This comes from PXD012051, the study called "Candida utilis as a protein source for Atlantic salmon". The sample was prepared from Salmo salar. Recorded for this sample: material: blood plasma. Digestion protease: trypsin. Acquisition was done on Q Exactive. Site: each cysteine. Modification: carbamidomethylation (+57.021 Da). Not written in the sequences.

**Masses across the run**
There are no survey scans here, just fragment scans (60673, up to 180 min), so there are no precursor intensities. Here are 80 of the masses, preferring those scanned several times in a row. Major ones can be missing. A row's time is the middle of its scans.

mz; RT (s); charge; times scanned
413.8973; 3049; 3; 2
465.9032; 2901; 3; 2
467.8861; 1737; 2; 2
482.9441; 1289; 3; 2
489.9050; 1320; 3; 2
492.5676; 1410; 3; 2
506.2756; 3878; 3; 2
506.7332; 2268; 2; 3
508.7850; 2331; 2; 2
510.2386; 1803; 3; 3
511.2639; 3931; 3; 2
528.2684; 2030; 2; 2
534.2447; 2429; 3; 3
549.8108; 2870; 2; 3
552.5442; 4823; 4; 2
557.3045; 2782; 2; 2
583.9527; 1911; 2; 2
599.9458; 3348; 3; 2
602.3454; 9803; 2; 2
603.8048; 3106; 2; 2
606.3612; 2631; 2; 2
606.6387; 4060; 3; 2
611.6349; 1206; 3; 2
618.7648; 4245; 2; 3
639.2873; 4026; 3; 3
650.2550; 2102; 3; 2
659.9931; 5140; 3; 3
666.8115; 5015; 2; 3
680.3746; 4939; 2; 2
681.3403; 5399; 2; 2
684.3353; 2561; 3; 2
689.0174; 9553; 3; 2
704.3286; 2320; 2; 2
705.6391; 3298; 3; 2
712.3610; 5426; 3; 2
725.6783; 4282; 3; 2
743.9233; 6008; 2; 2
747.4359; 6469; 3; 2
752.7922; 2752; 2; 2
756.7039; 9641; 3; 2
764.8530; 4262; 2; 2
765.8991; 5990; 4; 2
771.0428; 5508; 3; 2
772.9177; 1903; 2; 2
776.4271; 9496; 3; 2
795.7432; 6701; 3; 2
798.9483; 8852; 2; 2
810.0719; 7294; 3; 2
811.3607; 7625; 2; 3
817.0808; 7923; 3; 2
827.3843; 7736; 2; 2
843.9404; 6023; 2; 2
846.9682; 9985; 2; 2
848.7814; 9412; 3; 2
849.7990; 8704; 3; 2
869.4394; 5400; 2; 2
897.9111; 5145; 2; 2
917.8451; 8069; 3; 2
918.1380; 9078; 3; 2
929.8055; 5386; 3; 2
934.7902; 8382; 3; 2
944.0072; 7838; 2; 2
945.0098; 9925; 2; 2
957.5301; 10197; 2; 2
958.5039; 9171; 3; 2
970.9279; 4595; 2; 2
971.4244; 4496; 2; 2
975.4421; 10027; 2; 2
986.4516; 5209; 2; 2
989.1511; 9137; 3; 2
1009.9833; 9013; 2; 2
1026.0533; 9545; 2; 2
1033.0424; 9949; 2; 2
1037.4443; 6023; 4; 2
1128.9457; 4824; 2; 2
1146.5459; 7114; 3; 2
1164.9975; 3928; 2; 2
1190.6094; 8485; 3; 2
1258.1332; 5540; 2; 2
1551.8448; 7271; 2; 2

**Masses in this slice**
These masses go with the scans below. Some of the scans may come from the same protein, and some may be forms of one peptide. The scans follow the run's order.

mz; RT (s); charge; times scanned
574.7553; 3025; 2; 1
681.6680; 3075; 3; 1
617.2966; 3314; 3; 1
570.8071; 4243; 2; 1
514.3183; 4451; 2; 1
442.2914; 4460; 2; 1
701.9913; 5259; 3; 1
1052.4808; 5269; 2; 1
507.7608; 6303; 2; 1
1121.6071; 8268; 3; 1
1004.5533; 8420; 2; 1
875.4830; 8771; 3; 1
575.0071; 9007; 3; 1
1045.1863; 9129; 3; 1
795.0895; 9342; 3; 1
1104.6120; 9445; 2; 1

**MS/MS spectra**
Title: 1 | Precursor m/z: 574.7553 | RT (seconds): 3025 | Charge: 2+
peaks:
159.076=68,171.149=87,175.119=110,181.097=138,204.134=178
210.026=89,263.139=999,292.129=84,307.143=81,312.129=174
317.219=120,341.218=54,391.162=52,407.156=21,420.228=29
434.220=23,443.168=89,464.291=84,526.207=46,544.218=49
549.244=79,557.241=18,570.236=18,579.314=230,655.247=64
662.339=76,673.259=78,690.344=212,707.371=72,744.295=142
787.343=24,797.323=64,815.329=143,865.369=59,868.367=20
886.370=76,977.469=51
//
Ion assignments:
| m/z | ion |
|---|---|
| 263.139 | y2 |
| 312.129 | b3 |
| 443.168 | b4 |
| 526.207 | b5-H2O |
| 544.218 | b5 |
| 655.247 | b6-H2O |
| 673.259 | b6 |
| 744.295 | b7 |
| 787.343 | a8 |
| 797.323 | b8-H2O |
| 815.329 | b8 |
| 868.367 | b9-H2O |
| 886.370 | b9 |
Peptide call: SSHMTEAAAPF
Confidence: confident, 99%
Close rivals: none
Protein: Venom factor isoform X1 (LOC106592053, A0ABM3DZ83)

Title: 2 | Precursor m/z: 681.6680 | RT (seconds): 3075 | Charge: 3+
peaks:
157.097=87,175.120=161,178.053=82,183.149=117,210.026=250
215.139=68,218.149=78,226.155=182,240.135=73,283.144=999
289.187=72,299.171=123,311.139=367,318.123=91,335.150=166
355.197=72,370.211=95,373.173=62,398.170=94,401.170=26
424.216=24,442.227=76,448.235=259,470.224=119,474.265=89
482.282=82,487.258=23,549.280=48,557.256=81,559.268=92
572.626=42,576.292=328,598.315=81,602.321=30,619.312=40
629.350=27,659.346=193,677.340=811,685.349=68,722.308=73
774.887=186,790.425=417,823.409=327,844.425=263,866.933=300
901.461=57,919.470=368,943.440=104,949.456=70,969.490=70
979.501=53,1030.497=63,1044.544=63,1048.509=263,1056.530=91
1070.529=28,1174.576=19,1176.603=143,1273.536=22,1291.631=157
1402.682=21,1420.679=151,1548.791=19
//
Ion assignments:
| m/z | ion |
|---|---|
| 175.120 | y1 |
| 215.139 | int(LT) |
| 226.155 | int(PK) |
| 283.144 | a2 |
| 311.139 | b2 |
| 318.123 | y2-NH3 |
| 335.150 | y2 |
| 355.197 | int(PKE) |
| 373.173 | int(KED) |
| 398.170 | b3 |
| 442.227 | int(SPKE) |
| 448.235 | y3 |
| 470.224 | int(PKED) |
| 549.280 | y13+++ |
| 559.268 | y4-NH3 |
| 576.292 | y4 |
| 677.340 | y5 |
| 774.887 | y12++ |
| 790.425 | y6 |
| 823.409 | y13++ |
| 866.933 | y14++ |
| 901.461 | y7-H2O |
| 919.470 | y7 |
| 1030.497 | y8-H2O |
| 1048.509 | y8 |
| 1176.603 | y9 |
| 1291.631 | y10 |
| 1420.679 | y11 |
Peptide call: FYSPKEDKEELTQICR
Confidence: confident, 99%
Close rivals: none
Protein: Venom factor isoform X1 (LOC106592053, A0ABM3DZ83)
Likely co-fragmented peptide: VQAAVGPM[+15.9949]TESLGQGQGQAAK, charge 3, m/z 682.01; its peaks: y2 218.149, y3 289.187, b3 299.171, b4 370.211, y5 474.265, y6 602.321, y7 659.346, y9 844.425, y11 1044.544

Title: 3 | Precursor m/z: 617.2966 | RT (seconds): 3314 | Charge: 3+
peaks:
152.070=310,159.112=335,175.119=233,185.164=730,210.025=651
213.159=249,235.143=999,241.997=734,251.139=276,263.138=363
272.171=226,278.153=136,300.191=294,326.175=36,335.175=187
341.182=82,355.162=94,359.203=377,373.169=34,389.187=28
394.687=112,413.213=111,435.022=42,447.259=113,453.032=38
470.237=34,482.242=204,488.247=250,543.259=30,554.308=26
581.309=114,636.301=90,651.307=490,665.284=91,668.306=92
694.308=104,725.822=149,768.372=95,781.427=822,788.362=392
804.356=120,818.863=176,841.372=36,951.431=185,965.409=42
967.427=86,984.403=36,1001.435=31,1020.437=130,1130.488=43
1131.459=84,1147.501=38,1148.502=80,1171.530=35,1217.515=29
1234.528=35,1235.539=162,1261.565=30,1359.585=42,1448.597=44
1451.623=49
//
Ion assignments:
| m/z | ion |
|---|---|
| 185.164 | a2 |
| 213.159 | b2 |
| 300.191 | b3 |
| 725.822 | y11++ |
| 818.863 | y13++ |
| 1020.437 | y7 |
| 1130.488 | y8-H2O |
| 1131.459 | y8-NH3 |
| 1148.502 | y8 |
| 1171.530 | y9-CH4SO |
| 1217.515 | y9-H2O |
| 1235.539 | y9 |
Peptide call: VLSVSQSQYDRYEM[+15.9949]K picked at isotope +1
Confidence: probable, 85%
Close rivals: something else, unlikely, 15%
Protein: Venom factor isoform X1 (LOC106592053, A0ABM3DZ83)

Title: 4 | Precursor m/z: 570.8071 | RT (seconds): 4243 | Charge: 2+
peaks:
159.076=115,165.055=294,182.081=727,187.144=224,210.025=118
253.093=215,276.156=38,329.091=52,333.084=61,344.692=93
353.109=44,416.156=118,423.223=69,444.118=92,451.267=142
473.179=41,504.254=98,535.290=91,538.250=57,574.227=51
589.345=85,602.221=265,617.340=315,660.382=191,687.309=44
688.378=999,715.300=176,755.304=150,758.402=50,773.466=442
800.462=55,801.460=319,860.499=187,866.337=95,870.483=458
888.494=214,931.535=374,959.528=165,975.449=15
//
Ion assignments:
| m/z | ion |
|---|---|
| 159.076 | int(SA) |
| 182.081 | y1 |
| 344.692 | b6++ |
| 504.254 | b4 |
| 589.345 | a5 |
| 617.340 | b5 |
| 660.382 | a6 |
| 688.378 | b6 |
| 773.466 | a7 |
| 801.460 | b7 |
| 860.499 | a8 |
| 870.483 | b8-H2O |
| 888.494 | b8 |
| 931.535 | a9 |
| 959.528 | b9 |
Peptide call: RPYSLAISAY
Confidence: confident, 99%
Close rivals: none
Protein: Venom factor isoform X1 (LOC106592053, A0ABM3DZ83)

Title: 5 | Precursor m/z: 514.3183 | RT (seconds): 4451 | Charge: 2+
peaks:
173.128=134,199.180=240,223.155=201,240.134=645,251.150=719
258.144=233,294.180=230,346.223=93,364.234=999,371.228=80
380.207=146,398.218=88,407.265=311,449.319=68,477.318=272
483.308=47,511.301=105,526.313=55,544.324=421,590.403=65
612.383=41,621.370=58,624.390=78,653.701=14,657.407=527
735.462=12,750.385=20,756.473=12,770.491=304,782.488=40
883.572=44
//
Ion assignments:
| m/z | ion |
|---|---|
| 223.155 | int(IH-CO) |
| 240.134 | b3-H2O |
| 251.150 | int(IH) |
| 258.144 | b3 |
| 294.180 | y2 |
| 364.234 | int(IIH) |
| 371.228 | b4 |
| 398.218 | int(HLF) |
| 407.265 | y3 |
| 477.318 | int(LIIH) |
| 511.301 | int(IHLF) |
| 526.313 | y4-H2O |
| 544.324 | y4 |
| 621.370 | b6 |
| 657.407 | y5 |
| 770.491 | y6 |
| 883.572 | y7 |
Peptide call: GSLIIHLFK
Confidence: confident, 99%
Close rivals: none
Protein: Venom factor isoform X1 (LOC106592053, A0ABM3DZ83)

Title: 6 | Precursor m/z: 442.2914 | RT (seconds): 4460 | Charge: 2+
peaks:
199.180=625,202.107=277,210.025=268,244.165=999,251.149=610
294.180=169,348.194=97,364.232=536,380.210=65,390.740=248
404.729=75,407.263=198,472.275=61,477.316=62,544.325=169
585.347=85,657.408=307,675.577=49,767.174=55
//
Compared with scan 5, the neutral mass is about 144.05 Da lighter. Shared peaks include that scan's y2, y3, y4 and y5. Shifted by that mass: scan 5's b6 to 477.316 (b4 here).
Ion assignments:
| m/z | ion |
|---|---|
| 199.180 | a2 |
| 294.180 | y2 |
| 364.232 | int(IIH) |
| 407.263 | y3 |
| 477.316 | b4 |
| 544.325 | y4 |
| 657.408 | y5 |
Peptide call: LIIHLFK
Confidence: probable, 95%
Close rivals: none
Protein: Venom factor isoform X1 (LOC106592053, A0ABM3DZ83)

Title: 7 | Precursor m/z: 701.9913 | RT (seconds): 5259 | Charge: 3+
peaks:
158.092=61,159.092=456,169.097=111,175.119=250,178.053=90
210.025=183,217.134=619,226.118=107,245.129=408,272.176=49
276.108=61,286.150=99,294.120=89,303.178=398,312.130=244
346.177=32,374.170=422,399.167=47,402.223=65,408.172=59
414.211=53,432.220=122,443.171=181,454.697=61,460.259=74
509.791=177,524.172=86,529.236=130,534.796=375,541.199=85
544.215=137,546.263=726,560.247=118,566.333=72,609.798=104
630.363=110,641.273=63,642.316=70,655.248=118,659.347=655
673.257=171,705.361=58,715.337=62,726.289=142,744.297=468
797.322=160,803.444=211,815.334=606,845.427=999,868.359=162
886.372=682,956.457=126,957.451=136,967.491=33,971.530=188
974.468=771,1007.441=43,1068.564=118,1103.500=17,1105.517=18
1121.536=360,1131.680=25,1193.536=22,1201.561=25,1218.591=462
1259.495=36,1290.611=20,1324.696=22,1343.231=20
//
Relative to scan 1, the neutral mass is about 955.46 Da heavier. The peaks in common include scan 1's b3, b4, b5, b6, b7, b8 and b9. Moved by the same mass: scan 1's y2 to 1218.591 (y9 here).
Ion assignments:
| m/z | ion |
|---|---|
| 158.092 | y1-NH3 |
| 159.092 | imm(W) |
| 169.097 | int(AP) |
| 175.119 | y1 |
| 217.134 | int(PF-CO) |
| 245.129 | int(PF) |
| 286.150 | y2-NH3 |
| 294.120 | b3-H2O |
| 303.178 | y2 |
| 312.130 | b3 |
| 374.170 | int(PFE) |
| 399.167 | b8-H2O++ |
| 408.172 | b8++ |
| 414.211 | y3-H2O |
| 432.220 | y3 |
| 443.171 | b4 |
| 529.236 | y4-NH3 |
| 544.215 | b5 |
| 546.263 | y4 |
| 560.247 | int(PFEW) |
| 609.798 | y9++ |
| 642.316 | y5-NH3 |
| 655.248 | b6-H2O |
| 659.347 | y5 |
| 673.257 | b6 |
| 726.289 | b7-H2O |
| 744.297 | b7 |
| 797.322 | b8-H2O |
| 815.334 | b8 |
| 845.427 | y6 |
| 868.359 | b9-H2O |
| 886.372 | b9 |
| 956.457 | y7-H2O |
| 957.451 | y7-NH3 |
| 974.468 | y7 |
| 1121.536 | y8 |
| 1201.561 | y9-NH3 |
| 1218.591 | y9 |
Peptide call: SSHMTEAAAPFEWLNEQR
Confidence: confident, 99%
Close rivals: none
Protein: Venom factor isoform X1 (LOC106592053, A0ABM3DZ83)

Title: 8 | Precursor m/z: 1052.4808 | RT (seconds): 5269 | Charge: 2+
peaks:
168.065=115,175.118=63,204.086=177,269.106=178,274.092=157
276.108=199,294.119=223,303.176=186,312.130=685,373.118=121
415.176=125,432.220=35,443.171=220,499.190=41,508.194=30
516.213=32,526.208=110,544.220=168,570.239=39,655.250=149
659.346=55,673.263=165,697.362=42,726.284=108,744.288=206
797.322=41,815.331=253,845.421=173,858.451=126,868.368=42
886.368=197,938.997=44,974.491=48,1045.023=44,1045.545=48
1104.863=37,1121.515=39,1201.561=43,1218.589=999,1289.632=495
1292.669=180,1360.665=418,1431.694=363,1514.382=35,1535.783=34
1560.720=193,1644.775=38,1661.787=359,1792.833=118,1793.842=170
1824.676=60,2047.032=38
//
Same neutral mass as scan 7, in a different charge state and at about the same time. Shared peaks include scan 7's b9, y1, y2, y3, y5, y6, y8 and y9.
Ion assignments:
| m/z | ion |
|---|---|
| 175.118 | y1 |
| 269.106 | int(HM) |
| 294.119 | b3-H2O |
| 303.176 | y2 |
| 312.130 | b3 |
| 415.176 | a4 |
| 432.220 | y3 |
| 443.171 | b4 |
| 526.208 | b5-H2O |
| 544.220 | b5 |
| 655.250 | b6-H2O |
| 659.346 | y5 |
| 673.263 | b6 |
| 726.284 | b7-H2O |
| 744.288 | b7 |
| 797.322 | b8-H2O |
| 815.331 | b8 |
| 845.421 | y6 |
| 868.368 | b9-H2O |
| 886.368 | b9 |
| 1121.515 | y8 |
| 1201.561 | y9-NH3 |
| 1218.589 | y9 |
| 1289.632 | y10 |
| 1360.665 | y11 |
| 1431.694 | y12 |
| 1560.720 | y13 |
| 1644.775 | y14-NH3 |
| 1661.787 | y14 |
| 1792.833 | y15 |
| 1793.842 | y15 isotope |
Peptide call: SSHMTEAAAPFEWLNEQR
Confidence: confident, 99%
Close rivals: none
Protein: Venom factor isoform X1 (LOC106592053, A0ABM3DZ83)

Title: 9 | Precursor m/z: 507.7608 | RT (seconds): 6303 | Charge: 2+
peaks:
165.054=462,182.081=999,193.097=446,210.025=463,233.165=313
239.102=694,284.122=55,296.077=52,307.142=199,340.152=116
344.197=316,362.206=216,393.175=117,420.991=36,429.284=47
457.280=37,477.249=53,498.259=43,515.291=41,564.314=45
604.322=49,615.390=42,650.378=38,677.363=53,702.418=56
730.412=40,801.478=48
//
Ion assignments:
| m/z | ion |
|---|---|
| 182.081 | y1 |
| 233.165 | a2 |
| 239.102 | y2 |
| 340.152 | y3 |
| 344.197 | b3-H2O |
| 362.206 | b3 |
| 393.175 | y4-H2O |
| 457.280 | b4-H2O |
Peptide call: LFTLEATGY
Confidence: confident, 99%
Close rivals: none
Protein: Venom factor isoform X1 (LOC106592053, A0ABM3DZ83)

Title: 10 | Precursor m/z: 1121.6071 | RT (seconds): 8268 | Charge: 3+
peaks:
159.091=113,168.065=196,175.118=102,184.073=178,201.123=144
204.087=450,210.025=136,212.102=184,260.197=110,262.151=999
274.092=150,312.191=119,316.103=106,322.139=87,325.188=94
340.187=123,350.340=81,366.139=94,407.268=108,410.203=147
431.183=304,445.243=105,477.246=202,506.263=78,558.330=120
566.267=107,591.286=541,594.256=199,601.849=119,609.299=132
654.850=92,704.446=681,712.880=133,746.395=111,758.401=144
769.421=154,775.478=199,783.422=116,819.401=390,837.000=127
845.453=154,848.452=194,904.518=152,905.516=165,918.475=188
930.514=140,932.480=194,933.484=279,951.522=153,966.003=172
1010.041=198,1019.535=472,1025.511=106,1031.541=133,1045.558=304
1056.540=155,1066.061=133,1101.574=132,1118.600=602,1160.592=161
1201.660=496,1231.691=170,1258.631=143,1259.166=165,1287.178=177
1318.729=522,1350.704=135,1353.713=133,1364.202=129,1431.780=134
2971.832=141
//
Ion assignments:
| m/z | ion |
|---|---|
| 260.197 | y2 |
| 322.139 | b3 |
| 407.268 | y3 |
| 445.243 | int(PSLF) |
| 558.330 | int(PSLFL) |
| 591.286 | b6-H2O |
| 609.299 | b6 |
| 704.446 | y6 |
| 712.880 | b13++ |
| 769.421 | b14++ |
| 775.478 | y7 |
| 848.452 | b16++ |
| 904.518 | y8 |
| 905.516 | y8 isotope |
| 1019.535 | y9 |
| 1056.540 | b20-H2O++ |
| 1101.574 | y10-NH3 |
| 1118.600 | y10 |
| 1231.691 | y11 |
| 1318.729 | y12 |
| 1353.713 | b12 |
Peptide call: SAYSSLKRPYSLAISAYALSLVDEAPSLFLK picked at isotope +2
Confidence: confident, 99%
Close rivals: none
Protein: Venom factor isoform X1 (LOC106592053, A0ABM3DZ83)

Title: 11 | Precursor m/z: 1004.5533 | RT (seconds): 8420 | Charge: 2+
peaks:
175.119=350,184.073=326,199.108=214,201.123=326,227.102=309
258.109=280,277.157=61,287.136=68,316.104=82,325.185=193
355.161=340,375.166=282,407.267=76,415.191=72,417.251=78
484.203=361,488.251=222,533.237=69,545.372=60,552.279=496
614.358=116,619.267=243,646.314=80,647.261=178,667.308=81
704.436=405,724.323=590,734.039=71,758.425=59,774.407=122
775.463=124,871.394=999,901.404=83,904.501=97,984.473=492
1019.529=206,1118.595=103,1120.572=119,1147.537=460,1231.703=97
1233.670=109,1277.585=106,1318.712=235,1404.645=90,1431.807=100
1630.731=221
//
Ion assignments:
| m/z | ion |
|---|---|
| 325.185 | b4-H2O |
| 407.267 | y3 |
| 488.251 | b5-H2O |
| 704.436 | y6 |
| 758.425 | y7-NH3 |
| 775.463 | y7 |
| 904.501 | y8 |
| 1019.529 | y9 |
| 1118.595 | y10 |
| 1231.703 | y11 |
| 1318.712 | y12 |
| 1431.807 | y13 |
Peptide call: AISAYALSLVDEAPSLFLK
Confidence: confident, 99%
Close rivals: none
Protein: Venom factor isoform X1 (LOC106592053, A0ABM3DZ83)

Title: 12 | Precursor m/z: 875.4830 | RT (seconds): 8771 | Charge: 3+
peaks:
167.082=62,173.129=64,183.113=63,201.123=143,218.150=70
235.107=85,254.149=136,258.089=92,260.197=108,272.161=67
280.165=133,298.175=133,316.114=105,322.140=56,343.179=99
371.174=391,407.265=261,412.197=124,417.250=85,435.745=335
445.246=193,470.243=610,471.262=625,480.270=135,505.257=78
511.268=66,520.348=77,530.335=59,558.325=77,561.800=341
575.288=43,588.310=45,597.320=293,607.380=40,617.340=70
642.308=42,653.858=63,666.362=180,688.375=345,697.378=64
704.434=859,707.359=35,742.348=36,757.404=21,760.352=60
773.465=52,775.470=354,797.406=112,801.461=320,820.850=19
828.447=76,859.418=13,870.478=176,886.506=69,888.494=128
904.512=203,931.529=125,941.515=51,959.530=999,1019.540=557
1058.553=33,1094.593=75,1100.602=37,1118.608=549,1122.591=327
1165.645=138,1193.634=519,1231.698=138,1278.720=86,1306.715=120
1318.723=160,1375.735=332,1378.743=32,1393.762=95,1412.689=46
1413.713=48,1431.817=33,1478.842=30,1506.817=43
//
Relative to scan 11, the neutral mass is about 616.34 Da heavier. Shared peaks include scan 11's y6, y7, y8, y9, y10, y11, y12 and y13.
Ion assignments:
| m/z | ion |
|---|---|
| 173.129 | int(SL-CO) |
| 183.113 | int(SL-H2O) |
| 201.123 | int(SL) |
| 235.107 | int(AY) |
| 254.149 | int(SLA-H2O) |
| 260.197 | y2 |
| 272.161 | int(SLA) |
| 280.165 | int(PSL-H2O) |
| 298.175 | int(PSL) |
| 316.114 | int(DEA) |
| 322.140 | int(SAY) |
| 407.265 | y3 |
| 435.745 | b8-H2O++ |
| 445.246 | int(PSLF) |
| 471.262 | b9-H2O++ |
| 480.270 | b9++ |
| 520.348 | y4 |
| 558.325 | int(PSLFL) |
| 561.800 | b10++ |
| 588.310 | b11-H2O++ |
| 597.320 | b11++ |
| 607.380 | y5 |
| 617.340 | b5 |
| 653.858 | b12++ |
| 688.375 | b6 |
| 697.378 | b13++ |
| 704.434 | y6 |
| 773.465 | a7 |
| 775.470 | y7 |
| 801.461 | b7 |
| 870.478 | b8-H2O |
| 886.506 | y8-H2O |
| 888.494 | b8 |
| 904.512 | y8 |
| 931.529 | a9 |
| 941.515 | b9-H2O |
| 959.530 | b9 |
| 1019.540 | y9 |
| 1094.593 | a10 |
| 1100.602 | y10-H2O |
| 1118.608 | y10 |
| 1122.591 | b10 |
| 1193.634 | b11 |
| 1231.698 | y11 |
| 1278.720 | a12 |
| 1306.715 | b12 |
| 1318.723 | y12 |
| 1375.735 | b13-H2O |
| 1431.817 | y13 |
| 1478.842 | a14 |
| 1506.817 | b14 |
Peptide call: RPYSLAISAYALSLVDEAPSLFLK
Confidence: confident, 99%
Close rivals: none
Protein: Venom factor isoform X1 (LOC106592053, A0ABM3DZ83)

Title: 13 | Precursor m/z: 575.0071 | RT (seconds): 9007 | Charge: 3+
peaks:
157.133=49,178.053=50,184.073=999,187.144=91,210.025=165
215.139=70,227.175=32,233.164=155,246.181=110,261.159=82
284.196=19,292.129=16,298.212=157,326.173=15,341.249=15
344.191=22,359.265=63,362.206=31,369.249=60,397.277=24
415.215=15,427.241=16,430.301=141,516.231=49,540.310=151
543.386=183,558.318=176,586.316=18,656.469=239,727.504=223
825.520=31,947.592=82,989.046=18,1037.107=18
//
Ion assignments:
| m/z | ion |
|---|---|
| 233.164 | a2 |
| 246.181 | y2 |
| 261.159 | b2 |
| 284.196 | int(ALV) |
| 292.129 | int(GYA) |
| 298.212 | int(ALL) |
| 359.265 | y3 |
| 362.206 | b3 |
| 369.249 | int(ALLA) |
| 397.277 | int(LALV) |
| 415.215 | int(TLEA) |
| 430.301 | y4 |
| 543.386 | y5 |
| 656.469 | y6 |
| 727.504 | y7 |
| 947.592 | y9 |
Peptide call: LFTLEATGYALLALVK
Confidence: confident, 99%
Close rivals: none
Protein: Venom factor isoform X1 (LOC106592053, A0ABM3DZ83)

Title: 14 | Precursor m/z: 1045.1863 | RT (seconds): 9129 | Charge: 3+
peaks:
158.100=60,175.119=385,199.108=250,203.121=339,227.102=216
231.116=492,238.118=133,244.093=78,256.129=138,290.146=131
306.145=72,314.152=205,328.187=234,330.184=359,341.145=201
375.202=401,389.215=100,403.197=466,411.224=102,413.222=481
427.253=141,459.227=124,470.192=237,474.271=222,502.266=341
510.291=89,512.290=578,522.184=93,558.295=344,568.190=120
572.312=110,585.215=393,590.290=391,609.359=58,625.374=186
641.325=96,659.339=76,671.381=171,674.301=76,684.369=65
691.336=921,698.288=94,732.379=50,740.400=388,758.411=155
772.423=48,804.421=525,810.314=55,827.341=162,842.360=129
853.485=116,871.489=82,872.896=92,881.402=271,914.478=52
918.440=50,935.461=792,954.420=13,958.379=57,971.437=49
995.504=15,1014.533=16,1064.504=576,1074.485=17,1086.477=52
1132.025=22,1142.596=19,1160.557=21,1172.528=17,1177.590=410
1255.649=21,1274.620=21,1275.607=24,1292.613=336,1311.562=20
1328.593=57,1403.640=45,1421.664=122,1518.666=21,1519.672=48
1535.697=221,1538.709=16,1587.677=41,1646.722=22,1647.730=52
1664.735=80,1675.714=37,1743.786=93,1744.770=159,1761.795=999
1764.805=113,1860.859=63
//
Ion assignments:
| m/z | ion |
|---|---|
| 175.119 | y1 |
| 199.108 | int(PT) |
| 203.121 | a2 |
| 227.102 | int(PE) |
| 231.116 | b2 |
| 238.118 | int(PTG-H2O) |
| 244.093 | int(EN) |
| 256.129 | int(PTG) |
| 290.146 | y2 |
| 306.145 | int(TGF) |
| 328.187 | int(VLD) |
| 330.184 | b3 |
| 341.145 | int(PEN) |
| 389.215 | y3 |
| 403.197 | int(PTGF) |
| 427.253 | int(VVLD) |
| 502.266 | int(PTGFV) |
| 558.295 | b5 |
| 585.215 | int(PENED) |
| 590.290 | y5 |
| 671.381 | b6 |
| 691.336 | y6 |
| 740.400 | b7-H2O |
| 758.411 | b7 |
| 804.421 | y7 |
| 853.485 | b8-H2O |
| 871.489 | b8 |
| 881.402 | y15++ |
| 918.440 | y8-NH3 |
| 935.461 | y8 |
| 1064.504 | y9 |
| 1132.025 | y20++ |
| 1160.557 | y10-NH3 |
| 1177.590 | y10 |
| 1292.613 | y11 |
| 1403.640 | y12-H2O |
| 1421.664 | y12 |
| 1518.666 | y13-NH3 |
| 1535.697 | y13 |
| 1646.722 | y14-H2O |
| 1647.730 | y14-NH3 |
| 1664.735 | y14 |
| 1743.786 | y15-H2O |
| 1744.770 | y15-NH3 |
| 1761.795 | y15 |
| 1860.859 | y16 |
Peptide call: MVVLDISLPTGFVPENEDLEMLTNSVDR
Confidence: confident, 99%
Close rivals: none
Protein: Venom factor isoform X1 (LOC106592053, A0ABM3DZ83)

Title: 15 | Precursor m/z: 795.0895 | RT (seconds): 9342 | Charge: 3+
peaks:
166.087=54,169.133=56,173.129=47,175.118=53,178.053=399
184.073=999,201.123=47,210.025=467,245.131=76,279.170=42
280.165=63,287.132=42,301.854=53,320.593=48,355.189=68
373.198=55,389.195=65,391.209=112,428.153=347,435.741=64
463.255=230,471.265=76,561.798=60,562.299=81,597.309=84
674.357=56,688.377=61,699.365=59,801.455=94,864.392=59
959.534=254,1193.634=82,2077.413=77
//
Against scan 12, the neutral mass is about 241.18 Da lighter. The peaks in common include that scan's b6, b7, b9, b10++, b11 and b11++. Shifted by that mass: that scan's y3 to 166.087 (y1 here), y4 to 279.170 (y2 here), y6 to 463.255 (y4 here).
Ion assignments:
| m/z | ion |
|---|---|
| 166.087 | y1 |
| 279.170 | y2 |
| 435.741 | b8-H2O++ |
| 463.255 | y4 |
| 471.265 | b9-H2O++ |
| 561.798 | b10++ |
| 562.299 | b10++ isotope |
| 597.309 | b11++ |
| 688.377 | b6 |
| 801.455 | b7 |
| 959.534 | b9 |
| 1193.634 | b11 |
Peptide call: RPYSLAISAYALSLVDEAPSLF
Confidence: probable, 90%
Close rivals: none
Protein: Venom factor isoform X1 (LOC106592053, A0ABM3DZ83)

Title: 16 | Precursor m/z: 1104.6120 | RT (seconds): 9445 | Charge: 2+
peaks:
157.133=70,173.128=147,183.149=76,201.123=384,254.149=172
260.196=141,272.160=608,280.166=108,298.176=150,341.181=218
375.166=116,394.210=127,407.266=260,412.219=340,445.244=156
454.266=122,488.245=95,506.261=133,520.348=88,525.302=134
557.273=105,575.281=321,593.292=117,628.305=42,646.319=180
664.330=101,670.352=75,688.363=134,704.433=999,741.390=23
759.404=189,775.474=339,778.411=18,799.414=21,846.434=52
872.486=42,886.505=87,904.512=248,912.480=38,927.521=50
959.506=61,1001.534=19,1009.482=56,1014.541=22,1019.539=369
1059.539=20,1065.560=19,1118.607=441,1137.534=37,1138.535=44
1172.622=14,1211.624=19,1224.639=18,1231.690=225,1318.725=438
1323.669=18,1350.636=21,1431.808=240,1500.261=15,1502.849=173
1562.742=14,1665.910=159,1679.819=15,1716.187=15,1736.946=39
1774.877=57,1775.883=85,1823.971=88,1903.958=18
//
Relative to scan 11, the neutral mass is about 200.12 Da heavier. Recurring here: scan 11's y6, y7, y8, y9, y10, y11, y12 and y13.
Ion assignments:
| m/z | ion |
|---|---|
| 173.128 | a2 |
| 201.123 | b2 |
| 254.149 | b3-H2O |
| 260.196 | y2 |
| 272.160 | b3 |
| 280.166 | int(PSL-H2O) |
| 298.176 | int(PSL) |
| 407.266 | y3 |
| 445.244 | int(PSLF) |
| 454.266 | b5-H2O |
| 520.348 | y4 |
| 525.302 | b6-H2O |
| 688.363 | b7-H2O |
| 704.433 | y6 |
| 759.404 | b8-H2O |
| 775.474 | y7 |
| 872.486 | b9-H2O |
| 886.505 | y8-H2O |
| 904.512 | y8 |
| 1001.534 | y9-H2O |
| 1019.539 | y9 |
| 1118.607 | y10 |
| 1231.690 | y11 |
| 1318.725 | y12 |
| 1431.808 | y13 |
| 1502.849 | y14 |
| 1665.910 | y15 |
| 1736.946 | y16 |
| 1823.971 | y17 |
Peptide call: SLAISAYALSLVDEAPSLFLK
Confidence: confident, 99%
Close rivals: none
Protein: Venom factor isoform X1 (LOC106592053, A0ABM3DZ83)

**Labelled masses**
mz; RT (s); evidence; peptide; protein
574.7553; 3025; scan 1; SSHMTEAAAPF; Venom factor isoform X1 (A0ABM3DZ83)
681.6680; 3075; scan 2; FYSPKEDKEELTQICR; Venom factor isoform X1 (A0ABM3DZ83)
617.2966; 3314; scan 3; VLSVSQSQYDRYEM[+15.9949]K picked at isotope +1; Venom factor isoform X1 (A0ABM3DZ83)
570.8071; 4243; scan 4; RPYSLAISAY; Venom factor isoform X1 (A0ABM3DZ83)
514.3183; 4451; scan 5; GSLIIHLFK; Venom factor isoform X1 (A0ABM3DZ83)
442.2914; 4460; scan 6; LIIHLFK; Venom factor isoform X1 (A0ABM3DZ83)
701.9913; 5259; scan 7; SSHMTEAAAPFEWLNEQR; Venom factor isoform X1 (A0ABM3DZ83)
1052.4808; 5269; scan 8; SSHMTEAAAPFEWLNEQR; Venom factor isoform X1 (A0ABM3DZ83)
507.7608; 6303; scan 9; LFTLEATGY; Venom factor isoform X1 (A0ABM3DZ83)
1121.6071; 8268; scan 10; SAYSSLKRPYSLAISAYALSLVDEAPSLFLK picked at isotope +2; Venom factor isoform X1 (A0ABM3DZ83)
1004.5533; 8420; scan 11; AISAYALSLVDEAPSLFLK; Venom factor isoform X1 (A0ABM3DZ83)
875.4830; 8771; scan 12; RPYSLAISAYALSLVDEAPSLFLK; Venom factor isoform X1 (A0ABM3DZ83)
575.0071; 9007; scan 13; LFTLEATGYALLALVK; Venom factor isoform X1 (A0ABM3DZ83)
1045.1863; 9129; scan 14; MVVLDISLPTGFVPENEDLEMLTNSVDR; Venom factor isoform X1 (A0ABM3DZ83)
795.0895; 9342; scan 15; RPYSLAISAYALSLVDEAPSLF; Venom factor isoform X1 (A0ABM3DZ83)
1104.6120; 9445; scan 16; SLAISAYALSLVDEAPSLFLK; Venom factor isoform X1 (A0ABM3DZ83)

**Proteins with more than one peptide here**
- Scans 1, 2, 3, 4, 5, 6, 7, 8, 9, 10, 11, 12, 13, 14, 15 and 16: 15 peptides of Venom factor isoform X1 (LOC106592053, A0ABM3DZ83). These scans cover residues 1283-1313, 1334-1367, 1506-1533, 1548-1556, 1598-1613 and 1655-1669 of its 1774 residues.